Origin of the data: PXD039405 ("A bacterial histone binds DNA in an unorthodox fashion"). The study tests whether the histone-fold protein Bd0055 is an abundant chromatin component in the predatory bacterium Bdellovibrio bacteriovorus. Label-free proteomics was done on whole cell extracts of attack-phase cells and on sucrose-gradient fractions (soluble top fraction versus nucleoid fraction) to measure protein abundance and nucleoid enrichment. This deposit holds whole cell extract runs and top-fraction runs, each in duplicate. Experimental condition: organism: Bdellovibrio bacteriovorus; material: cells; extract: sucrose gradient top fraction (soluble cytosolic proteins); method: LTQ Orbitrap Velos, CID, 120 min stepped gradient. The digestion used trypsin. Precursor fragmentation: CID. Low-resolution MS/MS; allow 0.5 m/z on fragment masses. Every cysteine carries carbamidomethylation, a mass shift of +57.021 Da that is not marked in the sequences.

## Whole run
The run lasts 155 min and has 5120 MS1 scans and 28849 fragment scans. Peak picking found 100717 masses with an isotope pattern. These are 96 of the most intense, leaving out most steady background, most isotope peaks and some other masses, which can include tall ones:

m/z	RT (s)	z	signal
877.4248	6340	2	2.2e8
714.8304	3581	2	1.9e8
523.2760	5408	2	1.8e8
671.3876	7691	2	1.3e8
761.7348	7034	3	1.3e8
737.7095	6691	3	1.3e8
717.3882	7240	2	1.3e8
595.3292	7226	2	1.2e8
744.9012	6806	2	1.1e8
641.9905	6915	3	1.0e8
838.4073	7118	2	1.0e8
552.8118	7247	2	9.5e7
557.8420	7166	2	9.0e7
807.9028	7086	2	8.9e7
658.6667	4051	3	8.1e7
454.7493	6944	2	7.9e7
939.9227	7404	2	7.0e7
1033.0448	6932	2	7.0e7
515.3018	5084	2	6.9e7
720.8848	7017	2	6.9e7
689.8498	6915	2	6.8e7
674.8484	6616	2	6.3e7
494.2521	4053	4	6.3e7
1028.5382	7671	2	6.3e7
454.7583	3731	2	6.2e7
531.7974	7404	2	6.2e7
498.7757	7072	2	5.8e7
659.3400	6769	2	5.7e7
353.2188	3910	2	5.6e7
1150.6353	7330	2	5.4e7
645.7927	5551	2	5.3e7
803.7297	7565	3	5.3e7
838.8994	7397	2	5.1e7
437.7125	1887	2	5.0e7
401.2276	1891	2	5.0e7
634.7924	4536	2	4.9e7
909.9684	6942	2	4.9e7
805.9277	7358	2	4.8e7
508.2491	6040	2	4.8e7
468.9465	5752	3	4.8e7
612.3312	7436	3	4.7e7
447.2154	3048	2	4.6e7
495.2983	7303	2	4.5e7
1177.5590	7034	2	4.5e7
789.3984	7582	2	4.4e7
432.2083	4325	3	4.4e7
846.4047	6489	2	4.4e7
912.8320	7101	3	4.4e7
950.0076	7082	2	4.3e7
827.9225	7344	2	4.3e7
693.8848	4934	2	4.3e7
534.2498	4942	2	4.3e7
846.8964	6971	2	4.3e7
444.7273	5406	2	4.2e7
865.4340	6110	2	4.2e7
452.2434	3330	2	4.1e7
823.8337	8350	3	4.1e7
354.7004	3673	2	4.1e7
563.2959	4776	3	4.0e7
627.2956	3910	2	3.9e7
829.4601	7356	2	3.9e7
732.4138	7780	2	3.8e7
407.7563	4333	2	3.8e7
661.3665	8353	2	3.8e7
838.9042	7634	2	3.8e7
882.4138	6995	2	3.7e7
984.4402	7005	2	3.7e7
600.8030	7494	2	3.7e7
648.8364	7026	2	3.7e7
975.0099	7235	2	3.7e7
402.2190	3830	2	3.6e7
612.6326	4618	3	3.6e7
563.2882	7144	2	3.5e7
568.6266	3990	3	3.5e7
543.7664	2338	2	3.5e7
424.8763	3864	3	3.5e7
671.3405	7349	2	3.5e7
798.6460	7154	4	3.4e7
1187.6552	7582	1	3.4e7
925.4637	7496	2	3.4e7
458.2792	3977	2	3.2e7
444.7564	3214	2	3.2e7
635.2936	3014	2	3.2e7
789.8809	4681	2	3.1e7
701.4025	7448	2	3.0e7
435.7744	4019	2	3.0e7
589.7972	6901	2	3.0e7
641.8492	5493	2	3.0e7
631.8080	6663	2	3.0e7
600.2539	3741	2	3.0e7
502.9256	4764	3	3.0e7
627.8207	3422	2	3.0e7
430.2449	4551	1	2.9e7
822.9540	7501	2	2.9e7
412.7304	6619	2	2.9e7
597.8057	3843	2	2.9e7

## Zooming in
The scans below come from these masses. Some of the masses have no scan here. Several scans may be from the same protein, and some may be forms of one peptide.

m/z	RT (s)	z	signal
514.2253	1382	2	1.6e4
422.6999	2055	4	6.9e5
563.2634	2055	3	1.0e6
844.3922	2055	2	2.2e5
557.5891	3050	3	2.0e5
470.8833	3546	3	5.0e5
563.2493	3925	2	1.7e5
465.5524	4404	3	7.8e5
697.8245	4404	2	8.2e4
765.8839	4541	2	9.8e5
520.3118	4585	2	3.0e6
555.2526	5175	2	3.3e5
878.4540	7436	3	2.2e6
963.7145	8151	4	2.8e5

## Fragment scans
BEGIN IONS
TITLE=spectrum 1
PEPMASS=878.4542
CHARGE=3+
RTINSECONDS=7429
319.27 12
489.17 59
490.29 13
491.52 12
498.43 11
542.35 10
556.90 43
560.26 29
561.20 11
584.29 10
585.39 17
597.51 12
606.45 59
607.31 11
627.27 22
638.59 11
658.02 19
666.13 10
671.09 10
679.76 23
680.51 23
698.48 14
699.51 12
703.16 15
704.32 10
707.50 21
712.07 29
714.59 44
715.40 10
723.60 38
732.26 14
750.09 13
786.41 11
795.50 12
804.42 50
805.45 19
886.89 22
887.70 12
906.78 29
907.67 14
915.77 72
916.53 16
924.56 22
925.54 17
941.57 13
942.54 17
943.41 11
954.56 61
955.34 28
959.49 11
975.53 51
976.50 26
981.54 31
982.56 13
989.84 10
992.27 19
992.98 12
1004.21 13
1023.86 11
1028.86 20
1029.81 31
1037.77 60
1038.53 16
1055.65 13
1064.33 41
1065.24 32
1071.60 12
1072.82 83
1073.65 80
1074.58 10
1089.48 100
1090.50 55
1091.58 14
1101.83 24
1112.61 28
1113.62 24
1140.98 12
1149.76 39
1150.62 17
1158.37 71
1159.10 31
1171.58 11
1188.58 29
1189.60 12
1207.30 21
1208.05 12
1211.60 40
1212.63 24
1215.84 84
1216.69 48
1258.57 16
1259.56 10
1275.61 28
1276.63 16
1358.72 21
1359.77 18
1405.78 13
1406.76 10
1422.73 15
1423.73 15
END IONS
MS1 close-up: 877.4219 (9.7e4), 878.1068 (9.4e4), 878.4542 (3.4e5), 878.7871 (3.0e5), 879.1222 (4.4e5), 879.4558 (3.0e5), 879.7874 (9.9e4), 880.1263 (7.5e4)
What each peak is: 319.27: y3, 489.17: y5, 560.26: y6, 804.42: y8, 975.53: y10, 1089.48: y11, 1188.58: y12, 1275.61: y13, 638.59: y13(2+), 1422.73: y14, 712.07: y14(2+), 1004.21: y20(2+), 627.27: b5, 924.56: b8, 981.54: b9, 1112.61: b10, 556.90: b10(2+), 1211.60: b11, 606.45: b11(2+), 1358.72: b12, 679.76: b12(2+), 723.60: b13(2+), 886.89: b16(2+), 915.77: b17(2+), 1037.77: b19(2+), 1072.82: b20(2+), 1158.37: b22(2+), 1215.84: b23(2+), 786.41: y8-H2O, 1171.58: y12-NH3, 714.59: b13-H2O(2+), 490.29: y5+i, 561.20: y6+i, 805.45: y8+i, 976.50: y10+i, 982.56: b9+i, 1090.50: y11+i, 1113.62: b10+i, 1189.60: y12+i, 1212.63: b11+i, 1276.63: y13+i, 1359.77: b12+i, 1423.73: y14+i
Suggested sequence: IRVEEPTVGMVFSVNNGPFAGLDGK [0.99]
Source protein: Large ribosomal subunit assembly factor BipA (typA, Q6MRF0)

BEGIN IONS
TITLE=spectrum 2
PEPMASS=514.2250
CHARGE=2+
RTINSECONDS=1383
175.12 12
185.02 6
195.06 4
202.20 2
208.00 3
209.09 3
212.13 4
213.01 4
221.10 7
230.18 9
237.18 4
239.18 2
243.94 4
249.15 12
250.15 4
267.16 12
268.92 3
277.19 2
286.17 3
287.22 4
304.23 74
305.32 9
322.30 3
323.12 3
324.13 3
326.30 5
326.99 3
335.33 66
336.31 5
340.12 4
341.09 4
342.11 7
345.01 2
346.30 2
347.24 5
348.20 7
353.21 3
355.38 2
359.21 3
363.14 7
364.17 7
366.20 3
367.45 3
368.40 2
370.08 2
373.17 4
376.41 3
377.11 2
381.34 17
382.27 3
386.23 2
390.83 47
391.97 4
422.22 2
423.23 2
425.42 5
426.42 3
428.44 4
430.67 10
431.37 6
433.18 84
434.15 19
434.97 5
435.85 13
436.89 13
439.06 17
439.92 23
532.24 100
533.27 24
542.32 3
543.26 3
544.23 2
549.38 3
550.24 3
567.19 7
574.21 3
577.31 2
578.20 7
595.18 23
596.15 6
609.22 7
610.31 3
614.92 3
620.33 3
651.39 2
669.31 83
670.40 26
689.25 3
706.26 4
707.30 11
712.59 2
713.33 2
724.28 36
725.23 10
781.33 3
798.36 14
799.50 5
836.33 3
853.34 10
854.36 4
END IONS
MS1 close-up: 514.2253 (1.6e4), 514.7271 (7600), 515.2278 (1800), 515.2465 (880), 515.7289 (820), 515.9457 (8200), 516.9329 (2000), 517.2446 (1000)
What each peak is: 175.12: y1, 304.23: y2, 433.18: y3, 532.24: y4, 669.31: y5, 335.33: y5(2+), 798.36: y6, 230.18: b2, 595.18: b5, 724.28: b6, 853.34: b7, 286.17: y2-H2O, 651.39: y5-H2O, 781.33: y6-NH3, 390.83: y6-H2O(2+), 212.13: b2-H2O, 213.01: b2-NH3, 341.09: b3-H2O, 342.11: b3-NH3, 577.31: b5-H2O, 578.20: b5-NH3, 706.26: b6-H2O, 707.30: b6-NH3, 836.33: b7-NH3, 434.15: y3+i, 533.27: y4+i, 596.15: b5+i, 670.40: y5+i, 725.23: b6+i, 799.50: y6+i, 854.36: b7+i
Suggested sequence: DNEHVEER [0.99]
Source protein: Large ribosomal subunit assembly factor BipA (typA, Q6MRF0)

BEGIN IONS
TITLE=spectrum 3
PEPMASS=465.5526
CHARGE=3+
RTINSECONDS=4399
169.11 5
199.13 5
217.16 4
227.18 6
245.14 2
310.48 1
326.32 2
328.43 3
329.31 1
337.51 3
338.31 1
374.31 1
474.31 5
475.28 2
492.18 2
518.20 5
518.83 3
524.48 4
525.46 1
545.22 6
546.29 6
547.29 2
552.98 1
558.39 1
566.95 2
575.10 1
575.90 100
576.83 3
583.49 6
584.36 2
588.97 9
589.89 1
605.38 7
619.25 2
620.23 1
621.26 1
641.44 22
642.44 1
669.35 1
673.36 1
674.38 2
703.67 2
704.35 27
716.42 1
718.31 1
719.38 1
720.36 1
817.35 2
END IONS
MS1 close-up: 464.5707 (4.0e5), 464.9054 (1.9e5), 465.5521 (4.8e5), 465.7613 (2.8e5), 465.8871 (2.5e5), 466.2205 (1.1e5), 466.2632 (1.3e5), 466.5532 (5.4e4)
What each peak is: 588.97: y4, 817.35: y6, 518.20: y8(2+), 575.90: y9(2+), 641.44: y10(2+), 245.14: b2, 227.18: b2-H2O, 217.16: a2, 589.89: y4+i
Suggested sequence: LMDSMDLERER [0.98]
Source protein: Large ribosomal subunit assembly factor BipA (typA, Q6MRF0)

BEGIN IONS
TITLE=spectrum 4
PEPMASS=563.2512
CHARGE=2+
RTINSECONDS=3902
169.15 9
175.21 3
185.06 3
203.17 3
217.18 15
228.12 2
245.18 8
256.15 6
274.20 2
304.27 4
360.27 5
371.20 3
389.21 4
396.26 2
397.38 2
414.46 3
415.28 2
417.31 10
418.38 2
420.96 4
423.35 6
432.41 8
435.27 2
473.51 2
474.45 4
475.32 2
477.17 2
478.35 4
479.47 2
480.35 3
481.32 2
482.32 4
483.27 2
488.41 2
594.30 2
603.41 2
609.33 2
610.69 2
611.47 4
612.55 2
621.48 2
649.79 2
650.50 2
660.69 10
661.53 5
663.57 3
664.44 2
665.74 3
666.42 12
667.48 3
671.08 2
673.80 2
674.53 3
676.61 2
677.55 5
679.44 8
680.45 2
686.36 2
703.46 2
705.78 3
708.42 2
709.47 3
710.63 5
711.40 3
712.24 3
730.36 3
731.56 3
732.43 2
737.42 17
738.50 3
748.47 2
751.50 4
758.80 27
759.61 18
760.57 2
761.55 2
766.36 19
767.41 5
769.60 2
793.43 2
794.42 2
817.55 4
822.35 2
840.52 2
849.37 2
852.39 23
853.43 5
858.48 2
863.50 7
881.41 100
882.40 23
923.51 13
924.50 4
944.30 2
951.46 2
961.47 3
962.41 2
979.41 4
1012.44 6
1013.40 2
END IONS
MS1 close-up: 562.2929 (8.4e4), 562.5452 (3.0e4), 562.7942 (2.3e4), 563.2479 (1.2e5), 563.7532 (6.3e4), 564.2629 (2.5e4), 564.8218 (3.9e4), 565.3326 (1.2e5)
What each peak is: 175.21: y1, 304.27: y2, 417.31: y3, 679.44: y5, 766.36: y6, 881.41: y7, 1012.44: y8, 245.18: b2, 360.27: b3, 594.30: b5, 822.35: b7, 951.46: b8, 863.50: y7-H2O, 432.41: y7-H2O(2+), 217.18: a2, 923.51: a8, 418.38: y3+i, 680.45: y5+i, 767.41: y6+i, 882.40: y7+i, 1013.40: y8+i
Suggested sequence: LMDSM[+15.9949]DLER [0.99]
Source protein: Large ribosomal subunit assembly factor BipA (typA, Q6MRF0)

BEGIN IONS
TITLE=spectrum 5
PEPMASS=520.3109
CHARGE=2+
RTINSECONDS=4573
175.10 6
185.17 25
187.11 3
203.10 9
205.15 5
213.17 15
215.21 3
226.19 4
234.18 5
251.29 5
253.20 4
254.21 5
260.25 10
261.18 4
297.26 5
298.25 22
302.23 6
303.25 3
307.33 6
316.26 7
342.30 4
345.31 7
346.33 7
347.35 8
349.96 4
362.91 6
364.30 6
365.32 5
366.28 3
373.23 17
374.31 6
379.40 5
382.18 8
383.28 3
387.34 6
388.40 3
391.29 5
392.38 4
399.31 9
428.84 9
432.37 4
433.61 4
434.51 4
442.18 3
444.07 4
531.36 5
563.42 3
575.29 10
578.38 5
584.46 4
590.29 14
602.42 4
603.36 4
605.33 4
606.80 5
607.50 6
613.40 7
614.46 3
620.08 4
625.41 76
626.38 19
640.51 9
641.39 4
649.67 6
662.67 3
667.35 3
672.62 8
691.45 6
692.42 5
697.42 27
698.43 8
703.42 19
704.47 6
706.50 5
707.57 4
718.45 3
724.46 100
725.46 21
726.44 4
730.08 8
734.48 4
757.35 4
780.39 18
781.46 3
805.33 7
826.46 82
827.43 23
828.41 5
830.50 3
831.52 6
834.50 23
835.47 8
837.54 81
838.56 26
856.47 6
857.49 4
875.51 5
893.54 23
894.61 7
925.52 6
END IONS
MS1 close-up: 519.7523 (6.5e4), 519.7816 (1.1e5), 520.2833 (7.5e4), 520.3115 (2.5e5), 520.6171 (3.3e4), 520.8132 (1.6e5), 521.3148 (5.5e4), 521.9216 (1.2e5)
What each peak is: 260.25: y2, 373.23: y3, 625.41: y5, 724.46: y6, 837.54: y7, 203.10: b2, 316.26: b3, 667.35: b6, 780.39: b7, 893.54: b8, 706.50: y6-H2O, 185.17: b2-H2O, 298.25: b3-H2O, 875.51: b8-H2O, 175.10: a2, 626.38: y5+i, 725.46: y6+i, 781.46: b7+i, 838.56: y7+i, 894.61: b8+i
Suggested sequence: TTLVDHLIK [0.99]
Source protein: Large ribosomal subunit assembly factor BipA (typA, Q6MRF0)

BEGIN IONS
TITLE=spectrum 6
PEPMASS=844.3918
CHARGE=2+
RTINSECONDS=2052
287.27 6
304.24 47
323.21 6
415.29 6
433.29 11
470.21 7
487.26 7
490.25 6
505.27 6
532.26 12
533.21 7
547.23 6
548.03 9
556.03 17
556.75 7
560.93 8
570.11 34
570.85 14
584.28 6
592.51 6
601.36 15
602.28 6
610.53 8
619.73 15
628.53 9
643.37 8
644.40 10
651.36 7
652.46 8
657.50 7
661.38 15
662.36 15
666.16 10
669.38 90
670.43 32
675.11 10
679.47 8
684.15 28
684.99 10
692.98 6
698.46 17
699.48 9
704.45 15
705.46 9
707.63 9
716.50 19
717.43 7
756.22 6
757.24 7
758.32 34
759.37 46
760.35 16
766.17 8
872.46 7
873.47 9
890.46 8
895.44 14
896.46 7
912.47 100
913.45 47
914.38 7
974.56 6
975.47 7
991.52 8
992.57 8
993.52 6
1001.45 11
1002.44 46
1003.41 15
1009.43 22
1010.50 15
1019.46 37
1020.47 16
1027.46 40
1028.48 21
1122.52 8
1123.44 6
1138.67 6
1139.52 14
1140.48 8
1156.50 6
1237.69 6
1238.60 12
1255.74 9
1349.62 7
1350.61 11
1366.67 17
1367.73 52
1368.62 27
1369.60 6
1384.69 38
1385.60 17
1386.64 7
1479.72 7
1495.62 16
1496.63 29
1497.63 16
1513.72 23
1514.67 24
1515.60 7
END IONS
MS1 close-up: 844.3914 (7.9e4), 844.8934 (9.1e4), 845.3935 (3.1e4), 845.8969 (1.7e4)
Against scan 2, this peptide measures about 660.33 Da heavier. The peaks in common include scan 2's y2, y3, y4 and y5. Moved by the same mass: scan 2's b2 to 890.46 (b8 here), b5 to 1255.74 (b11 here), b6 to 1384.69 (b12 here), b7 to 1513.72 (b13 here).
What each peak is: 304.24: y2, 433.29: y3, 532.26: y4, 669.38: y5, 912.47: y7, 1027.46: y8, 592.51: y9(2+), 716.50: y11(2+), 505.27: b5, 661.38: b6, 890.46: b8, 1019.46: b9, 1156.50: b10, 1255.74: b11, 628.53: b11(2+), 1384.69: b12, 1513.72: b13, 287.27: y2-NH3, 415.29: y3-H2O, 651.36: y5-H2O, 895.44: y7-NH3, 1009.43: y8-H2O, 487.26: b5-H2O, 643.37: b6-H2O, 644.40: b6-NH3, 758.32: b7-H2O, 759.37: b7-NH3, 872.46: b8-H2O, 873.47: b8-NH3, 1001.45: b9-H2O, 1002.44: b9-NH3, 1138.67: b10-H2O, 1139.52: b10-NH3, 1237.69: b11-H2O, 1238.60: b11-NH3, 1366.67: b12-H2O, 1495.62: b13-H2O, 1496.63: b13-NH3, 991.52: a9, 670.43: y5+i, 760.35: b7-NH3+i, 896.46: y7-NH3+i, 913.45: y7+i, 1003.41: b9-NH3+i, 1020.47: b9+i, 1028.48: y8+i, 1140.48: b10-NH3+i, 1385.60: b12+i, 1497.63: b13-NH3+i, 1514.67: b13+i
Suggested sequence: QAGTFRDNEHVEER [0.99]
Source protein: Large ribosomal subunit assembly factor BipA (typA, Q6MRF0)

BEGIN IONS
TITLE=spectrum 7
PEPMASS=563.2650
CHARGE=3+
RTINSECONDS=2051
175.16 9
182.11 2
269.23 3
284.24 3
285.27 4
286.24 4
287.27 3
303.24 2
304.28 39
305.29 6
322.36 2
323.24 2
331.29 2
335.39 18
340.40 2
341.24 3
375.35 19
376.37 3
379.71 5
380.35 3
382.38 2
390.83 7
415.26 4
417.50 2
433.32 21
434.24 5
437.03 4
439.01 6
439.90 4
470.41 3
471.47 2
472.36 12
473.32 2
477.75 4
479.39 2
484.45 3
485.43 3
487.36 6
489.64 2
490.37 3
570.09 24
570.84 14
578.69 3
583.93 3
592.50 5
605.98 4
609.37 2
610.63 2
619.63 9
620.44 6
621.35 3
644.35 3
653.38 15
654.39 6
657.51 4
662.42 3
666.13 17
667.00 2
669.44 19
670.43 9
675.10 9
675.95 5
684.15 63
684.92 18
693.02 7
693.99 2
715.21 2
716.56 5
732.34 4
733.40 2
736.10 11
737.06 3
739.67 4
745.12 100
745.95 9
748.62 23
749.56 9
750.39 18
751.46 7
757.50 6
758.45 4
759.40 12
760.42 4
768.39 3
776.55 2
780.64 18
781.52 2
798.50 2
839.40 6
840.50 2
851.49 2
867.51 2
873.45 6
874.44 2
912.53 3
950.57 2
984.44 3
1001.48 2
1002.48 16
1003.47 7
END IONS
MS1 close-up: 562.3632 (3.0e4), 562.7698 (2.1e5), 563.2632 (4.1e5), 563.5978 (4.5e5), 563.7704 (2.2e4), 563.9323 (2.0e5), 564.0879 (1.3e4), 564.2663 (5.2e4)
The same neutral mass as scan 6, in a different charge state and at about the same time. The peaks in common include that scan's y2, y3, y5 and y7.
What each peak is: 175.16: y1, 304.28: y2, 433.32: y3, 669.44: y5, 335.39: y5(2+), 798.50: y6, 912.53: y7, 666.13: y10(2+), 745.12: y12(2+), 780.64: y13(2+), 776.55: b7, 736.10: y12-H2O(2+), 570.09: b10-H2O(2+), 619.63: b11-H2O(2+), 684.15: b12-H2O(2+), 748.62: b13-H2O(2+), 434.24: y3+i, 670.43: y5+i
Suggested sequence: QAGTFRDNEHVEER [0.99]
Source protein: Large ribosomal subunit assembly factor BipA (typA, Q6MRF0)

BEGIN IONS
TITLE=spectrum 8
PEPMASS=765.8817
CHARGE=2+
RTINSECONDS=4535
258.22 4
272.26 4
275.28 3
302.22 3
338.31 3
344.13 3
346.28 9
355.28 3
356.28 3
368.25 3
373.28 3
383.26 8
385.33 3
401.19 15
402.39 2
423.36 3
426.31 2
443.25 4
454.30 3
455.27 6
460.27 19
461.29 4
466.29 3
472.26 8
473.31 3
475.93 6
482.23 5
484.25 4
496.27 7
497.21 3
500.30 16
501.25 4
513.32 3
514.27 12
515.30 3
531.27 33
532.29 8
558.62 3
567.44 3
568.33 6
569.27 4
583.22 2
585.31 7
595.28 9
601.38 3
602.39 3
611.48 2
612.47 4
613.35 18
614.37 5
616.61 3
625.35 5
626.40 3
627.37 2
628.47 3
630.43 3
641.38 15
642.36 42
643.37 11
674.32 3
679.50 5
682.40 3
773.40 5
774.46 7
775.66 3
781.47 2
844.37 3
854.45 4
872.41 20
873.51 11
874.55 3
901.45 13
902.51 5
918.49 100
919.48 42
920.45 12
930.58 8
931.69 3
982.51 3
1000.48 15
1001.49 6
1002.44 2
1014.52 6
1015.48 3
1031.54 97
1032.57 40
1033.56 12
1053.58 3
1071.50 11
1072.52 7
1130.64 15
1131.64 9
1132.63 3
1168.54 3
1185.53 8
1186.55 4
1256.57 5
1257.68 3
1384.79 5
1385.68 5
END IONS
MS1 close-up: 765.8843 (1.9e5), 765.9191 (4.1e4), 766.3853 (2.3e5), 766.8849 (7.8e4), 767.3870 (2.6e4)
What each peak is: 275.28: y2, 346.28: y3, 460.27: y4, 531.27: y5, 918.49: y8, 1031.54: y9, 1130.64: y10, 272.26: b3, 401.19: b4, 500.30: b5, 613.35: b6, 773.40: b7, 872.41: b8, 1000.48: b9, 1071.50: b10, 1185.53: b11, 1256.57: b12, 1384.79: b13, 258.22: y2-NH3, 443.25: y4-NH3, 513.32: y5-H2O, 514.27: y5-NH3, 641.38: y6-H2O, 642.36: y6-NH3, 901.45: y8-NH3, 1014.52: y9-NH3, 383.26: b4-H2O, 482.23: b5-H2O, 595.28: b6-H2O, 854.45: b8-H2O, 982.51: b9-H2O, 1053.58: b10-H2O, 1168.54: b11-NH3, 373.28: a4, 472.26: a5, 585.31: a6, 402.39: b4+i, 461.29: y4+i, 501.25: b5+i, 515.30: y5-NH3+i, 532.29: y5+i, 614.37: b6+i, 643.37: y6-NH3+i, 873.51: b8+i, 902.51: y8-NH3+i, 919.48: y8+i, 1001.49: b9+i, 1015.48: y9-NH3+i, 1032.57: y9+i, 1072.52: b10+i, 1131.64: y10+i, 1186.55: b11+i, 1257.68: b12+i, 1385.68: b13+i
Suggested sequence: VGDEVLCVQANAQK [0.99]
Source protein: Large ribosomal subunit assembly factor BipA (typA, Q6MRF0)

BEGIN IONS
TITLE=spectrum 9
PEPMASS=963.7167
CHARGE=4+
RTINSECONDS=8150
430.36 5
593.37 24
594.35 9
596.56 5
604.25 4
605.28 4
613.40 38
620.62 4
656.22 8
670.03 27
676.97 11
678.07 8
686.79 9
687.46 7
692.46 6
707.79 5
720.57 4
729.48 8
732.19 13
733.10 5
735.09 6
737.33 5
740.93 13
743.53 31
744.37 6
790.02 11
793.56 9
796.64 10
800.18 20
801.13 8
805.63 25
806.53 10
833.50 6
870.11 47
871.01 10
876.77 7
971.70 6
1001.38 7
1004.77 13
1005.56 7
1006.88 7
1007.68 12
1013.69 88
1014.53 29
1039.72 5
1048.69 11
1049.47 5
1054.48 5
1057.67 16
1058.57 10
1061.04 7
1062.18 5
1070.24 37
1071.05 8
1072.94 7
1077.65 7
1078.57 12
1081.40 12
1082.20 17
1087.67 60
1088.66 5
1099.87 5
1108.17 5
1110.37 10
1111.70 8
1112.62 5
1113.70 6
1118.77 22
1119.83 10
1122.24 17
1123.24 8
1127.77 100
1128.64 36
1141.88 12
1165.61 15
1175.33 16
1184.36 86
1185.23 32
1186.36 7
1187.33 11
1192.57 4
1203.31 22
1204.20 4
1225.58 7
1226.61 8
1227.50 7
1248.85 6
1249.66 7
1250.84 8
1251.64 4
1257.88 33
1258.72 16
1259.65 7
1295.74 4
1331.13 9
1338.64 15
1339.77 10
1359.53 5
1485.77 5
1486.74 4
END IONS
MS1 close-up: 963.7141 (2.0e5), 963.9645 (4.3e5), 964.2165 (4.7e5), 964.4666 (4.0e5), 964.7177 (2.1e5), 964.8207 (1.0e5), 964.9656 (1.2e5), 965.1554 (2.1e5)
What each peak is: 430.36: y4, 593.37: y5, 692.46: y6, 793.56: y7, 1077.65: y9, 1192.57: y10, 676.97: y11(2+), 740.93: y12(2+), 805.63: y13(2+), 870.11: y14(2+), 1013.69: y17(2+), 1070.24: y18(2+), 1127.77: y19(2+), 1184.36: y20(2+), 790.02: y20(3+), 1257.88: y21(2+), 1110.37: b9, 1225.58: b10, 613.40: b10(2+), 1338.64: b11, 670.03: b11(2+), 1485.77: b12, 743.53: b12(2+), 800.18: b13(2+), 971.70: b16(2+), 1057.67: b18(2+), 1122.24: b19(2+), 1250.84: b21(2+), 594.35: y5+i, 1339.77: b11+i, 1486.74: b12+i
Suggested sequence: IQEVHNELFDLFIDLDATEEQCDFHTVYAIAR [0.99]
Source protein: Large ribosomal subunit assembly factor BipA (typA, Q6MRF0)

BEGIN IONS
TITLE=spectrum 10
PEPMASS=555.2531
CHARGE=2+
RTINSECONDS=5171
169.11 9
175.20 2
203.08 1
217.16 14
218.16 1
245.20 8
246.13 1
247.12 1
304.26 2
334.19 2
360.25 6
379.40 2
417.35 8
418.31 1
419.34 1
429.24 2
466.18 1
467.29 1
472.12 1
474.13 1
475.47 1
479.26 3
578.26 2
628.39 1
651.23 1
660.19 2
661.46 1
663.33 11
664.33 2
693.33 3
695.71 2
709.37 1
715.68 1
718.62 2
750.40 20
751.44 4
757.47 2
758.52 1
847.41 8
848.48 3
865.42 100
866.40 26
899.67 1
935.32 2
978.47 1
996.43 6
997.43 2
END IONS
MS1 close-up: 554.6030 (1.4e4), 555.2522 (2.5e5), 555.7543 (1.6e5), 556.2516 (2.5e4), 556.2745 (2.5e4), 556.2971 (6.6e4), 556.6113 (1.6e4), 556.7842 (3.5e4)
Compared with scan 4, this peptide measures about 16.00 Da lighter. Recurring here: scan 4's b2, b3 and y3. Shifted by that mass: scan 4's b5 to 578.26, y5 to 663.33, y6 to 750.40, y7 to 865.42, y8 to 996.43.
What each peak is: 417.35: y3, 663.33: y5, 750.40: y6, 865.42: y7, 996.43: y8, 245.20: b2, 360.25: b3, 578.26: b5, 693.33: b6, 847.41: y7-H2O, 217.16: a2, 418.31: y3+i, 664.33: y5+i, 751.44: y6+i, 866.40: y7+i, 997.43: y8+i
Suggested sequence: LMDSMDLER [0.99]
Source protein: Large ribosomal subunit assembly factor BipA (typA, Q6MRF0)

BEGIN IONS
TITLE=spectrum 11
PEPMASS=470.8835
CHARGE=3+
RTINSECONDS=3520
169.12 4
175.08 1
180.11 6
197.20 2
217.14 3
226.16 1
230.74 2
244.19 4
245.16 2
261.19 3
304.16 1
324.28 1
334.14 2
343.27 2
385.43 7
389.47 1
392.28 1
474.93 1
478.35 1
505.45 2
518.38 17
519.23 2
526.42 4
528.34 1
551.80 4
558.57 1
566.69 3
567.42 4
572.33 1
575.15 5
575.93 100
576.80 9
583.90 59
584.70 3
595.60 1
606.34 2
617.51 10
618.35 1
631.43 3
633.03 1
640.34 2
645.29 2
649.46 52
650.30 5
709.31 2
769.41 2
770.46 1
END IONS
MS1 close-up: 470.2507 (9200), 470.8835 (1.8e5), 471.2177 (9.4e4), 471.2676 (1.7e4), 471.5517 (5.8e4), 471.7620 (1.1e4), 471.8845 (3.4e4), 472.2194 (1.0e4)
Compared with scan 3, this peptide measures about 15.99 Da heavier. Recurring here: scan 3's y8(2+) and y9(2+). Shifted by that mass, divided by the ion's charge: that scan's b2 to 261.19, y10(2+) to 649.46.
What each peak is: 230.74: y3(2+), 518.38: y8(2+), 575.93: y9(2+), 649.46: y10(2+), 261.19: b2, 709.31: b6
Suggested sequence: LM[+15.9949]DSMDLERER [0.95]
Source protein: Large ribosomal subunit assembly factor BipA (typA, Q6MRF0)

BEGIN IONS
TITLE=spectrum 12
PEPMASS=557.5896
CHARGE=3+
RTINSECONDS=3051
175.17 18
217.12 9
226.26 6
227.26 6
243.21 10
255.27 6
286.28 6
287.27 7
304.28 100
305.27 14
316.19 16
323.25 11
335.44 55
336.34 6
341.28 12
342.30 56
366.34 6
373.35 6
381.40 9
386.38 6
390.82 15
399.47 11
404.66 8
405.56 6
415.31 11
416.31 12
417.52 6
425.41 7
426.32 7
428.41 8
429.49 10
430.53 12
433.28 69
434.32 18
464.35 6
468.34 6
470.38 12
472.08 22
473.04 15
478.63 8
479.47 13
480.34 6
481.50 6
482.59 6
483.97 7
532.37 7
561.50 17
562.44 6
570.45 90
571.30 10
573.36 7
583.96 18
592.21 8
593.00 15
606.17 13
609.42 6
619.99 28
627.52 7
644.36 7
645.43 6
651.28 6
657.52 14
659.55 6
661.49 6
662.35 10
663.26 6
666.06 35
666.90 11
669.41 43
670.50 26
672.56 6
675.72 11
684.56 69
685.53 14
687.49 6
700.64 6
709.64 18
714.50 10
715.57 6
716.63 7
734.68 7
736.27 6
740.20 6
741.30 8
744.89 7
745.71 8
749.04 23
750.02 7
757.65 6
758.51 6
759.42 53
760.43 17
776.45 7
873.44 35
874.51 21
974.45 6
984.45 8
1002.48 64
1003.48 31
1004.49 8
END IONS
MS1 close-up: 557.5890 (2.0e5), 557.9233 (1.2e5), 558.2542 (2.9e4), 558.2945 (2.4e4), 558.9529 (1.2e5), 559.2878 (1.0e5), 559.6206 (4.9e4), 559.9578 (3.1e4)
Compared with scan 6, the neutral mass is about 17.02 Da lighter. Shared peaks include that scan's y2, y3, y4 and y5. Moved by the same mass, divided by the ion's charge: that scan's b6 to 644.36, b8 to 873.44, b9 to 1002.48, b11(2+) to 619.99.
What each peak is: 175.17: y1, 304.28: y2, 433.28: y3, 532.37: y4, 669.41: y5, 335.44: y5(2+), 666.06: y10(2+), 744.89: y12(2+), 341.28: b4, 644.36: b6, 759.42: b7, 873.44: b8, 1002.48: b9, 570.45: b10(2+), 619.99: b11(2+), 684.56: b12(2+), 749.04: b13(2+), 984.45: b9-H2O, 561.50: b10-H2O(2+), 434.32: y3+i, 760.43: b7+i, 874.51: b8+i, 1003.48: b9+i
Suggested sequence: [-17.0265]-QAGTFRDNEHVEER [0.99]
Source protein: Large ribosomal subunit assembly factor BipA (typA, Q6MRF0)

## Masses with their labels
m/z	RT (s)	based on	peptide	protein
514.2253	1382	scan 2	DNEHVEER	typA
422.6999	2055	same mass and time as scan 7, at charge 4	QAGTFRDNEHVEER	typA
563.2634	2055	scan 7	QAGTFRDNEHVEER	typA
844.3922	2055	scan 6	QAGTFRDNEHVEER	typA
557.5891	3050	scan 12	[-17.0265]-QAGTFRDNEHVEER	typA
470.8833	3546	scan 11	LM[+15.9949]DSMDLERER	typA
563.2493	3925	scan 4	LMDSM[+15.9949]DLER	typA
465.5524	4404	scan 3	LMDSMDLERER	typA
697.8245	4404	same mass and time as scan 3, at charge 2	LMDSMDLERER	typA
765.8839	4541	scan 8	VGDEVLCVQANAQK	typA
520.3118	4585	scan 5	TTLVDHLIK	typA
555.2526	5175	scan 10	LMDSMDLER	typA
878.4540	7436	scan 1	IRVEEPTVGMVFSVNNGPFAGLDGK	typA
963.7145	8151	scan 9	IQEVHNELFDLFIDLDATEEQCDFHTVYAIAR	typA

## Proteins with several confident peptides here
- Scans 1, 2, 3, 4, 5, 6, 7, 8, 9, 10, 11 and 12: 8 peptides of Large ribosomal subunit assembly factor BipA (typA, Q6MRF0). These scans cover residues 22-55, 140-171, 236-249 and 302-326 of its 604 residues.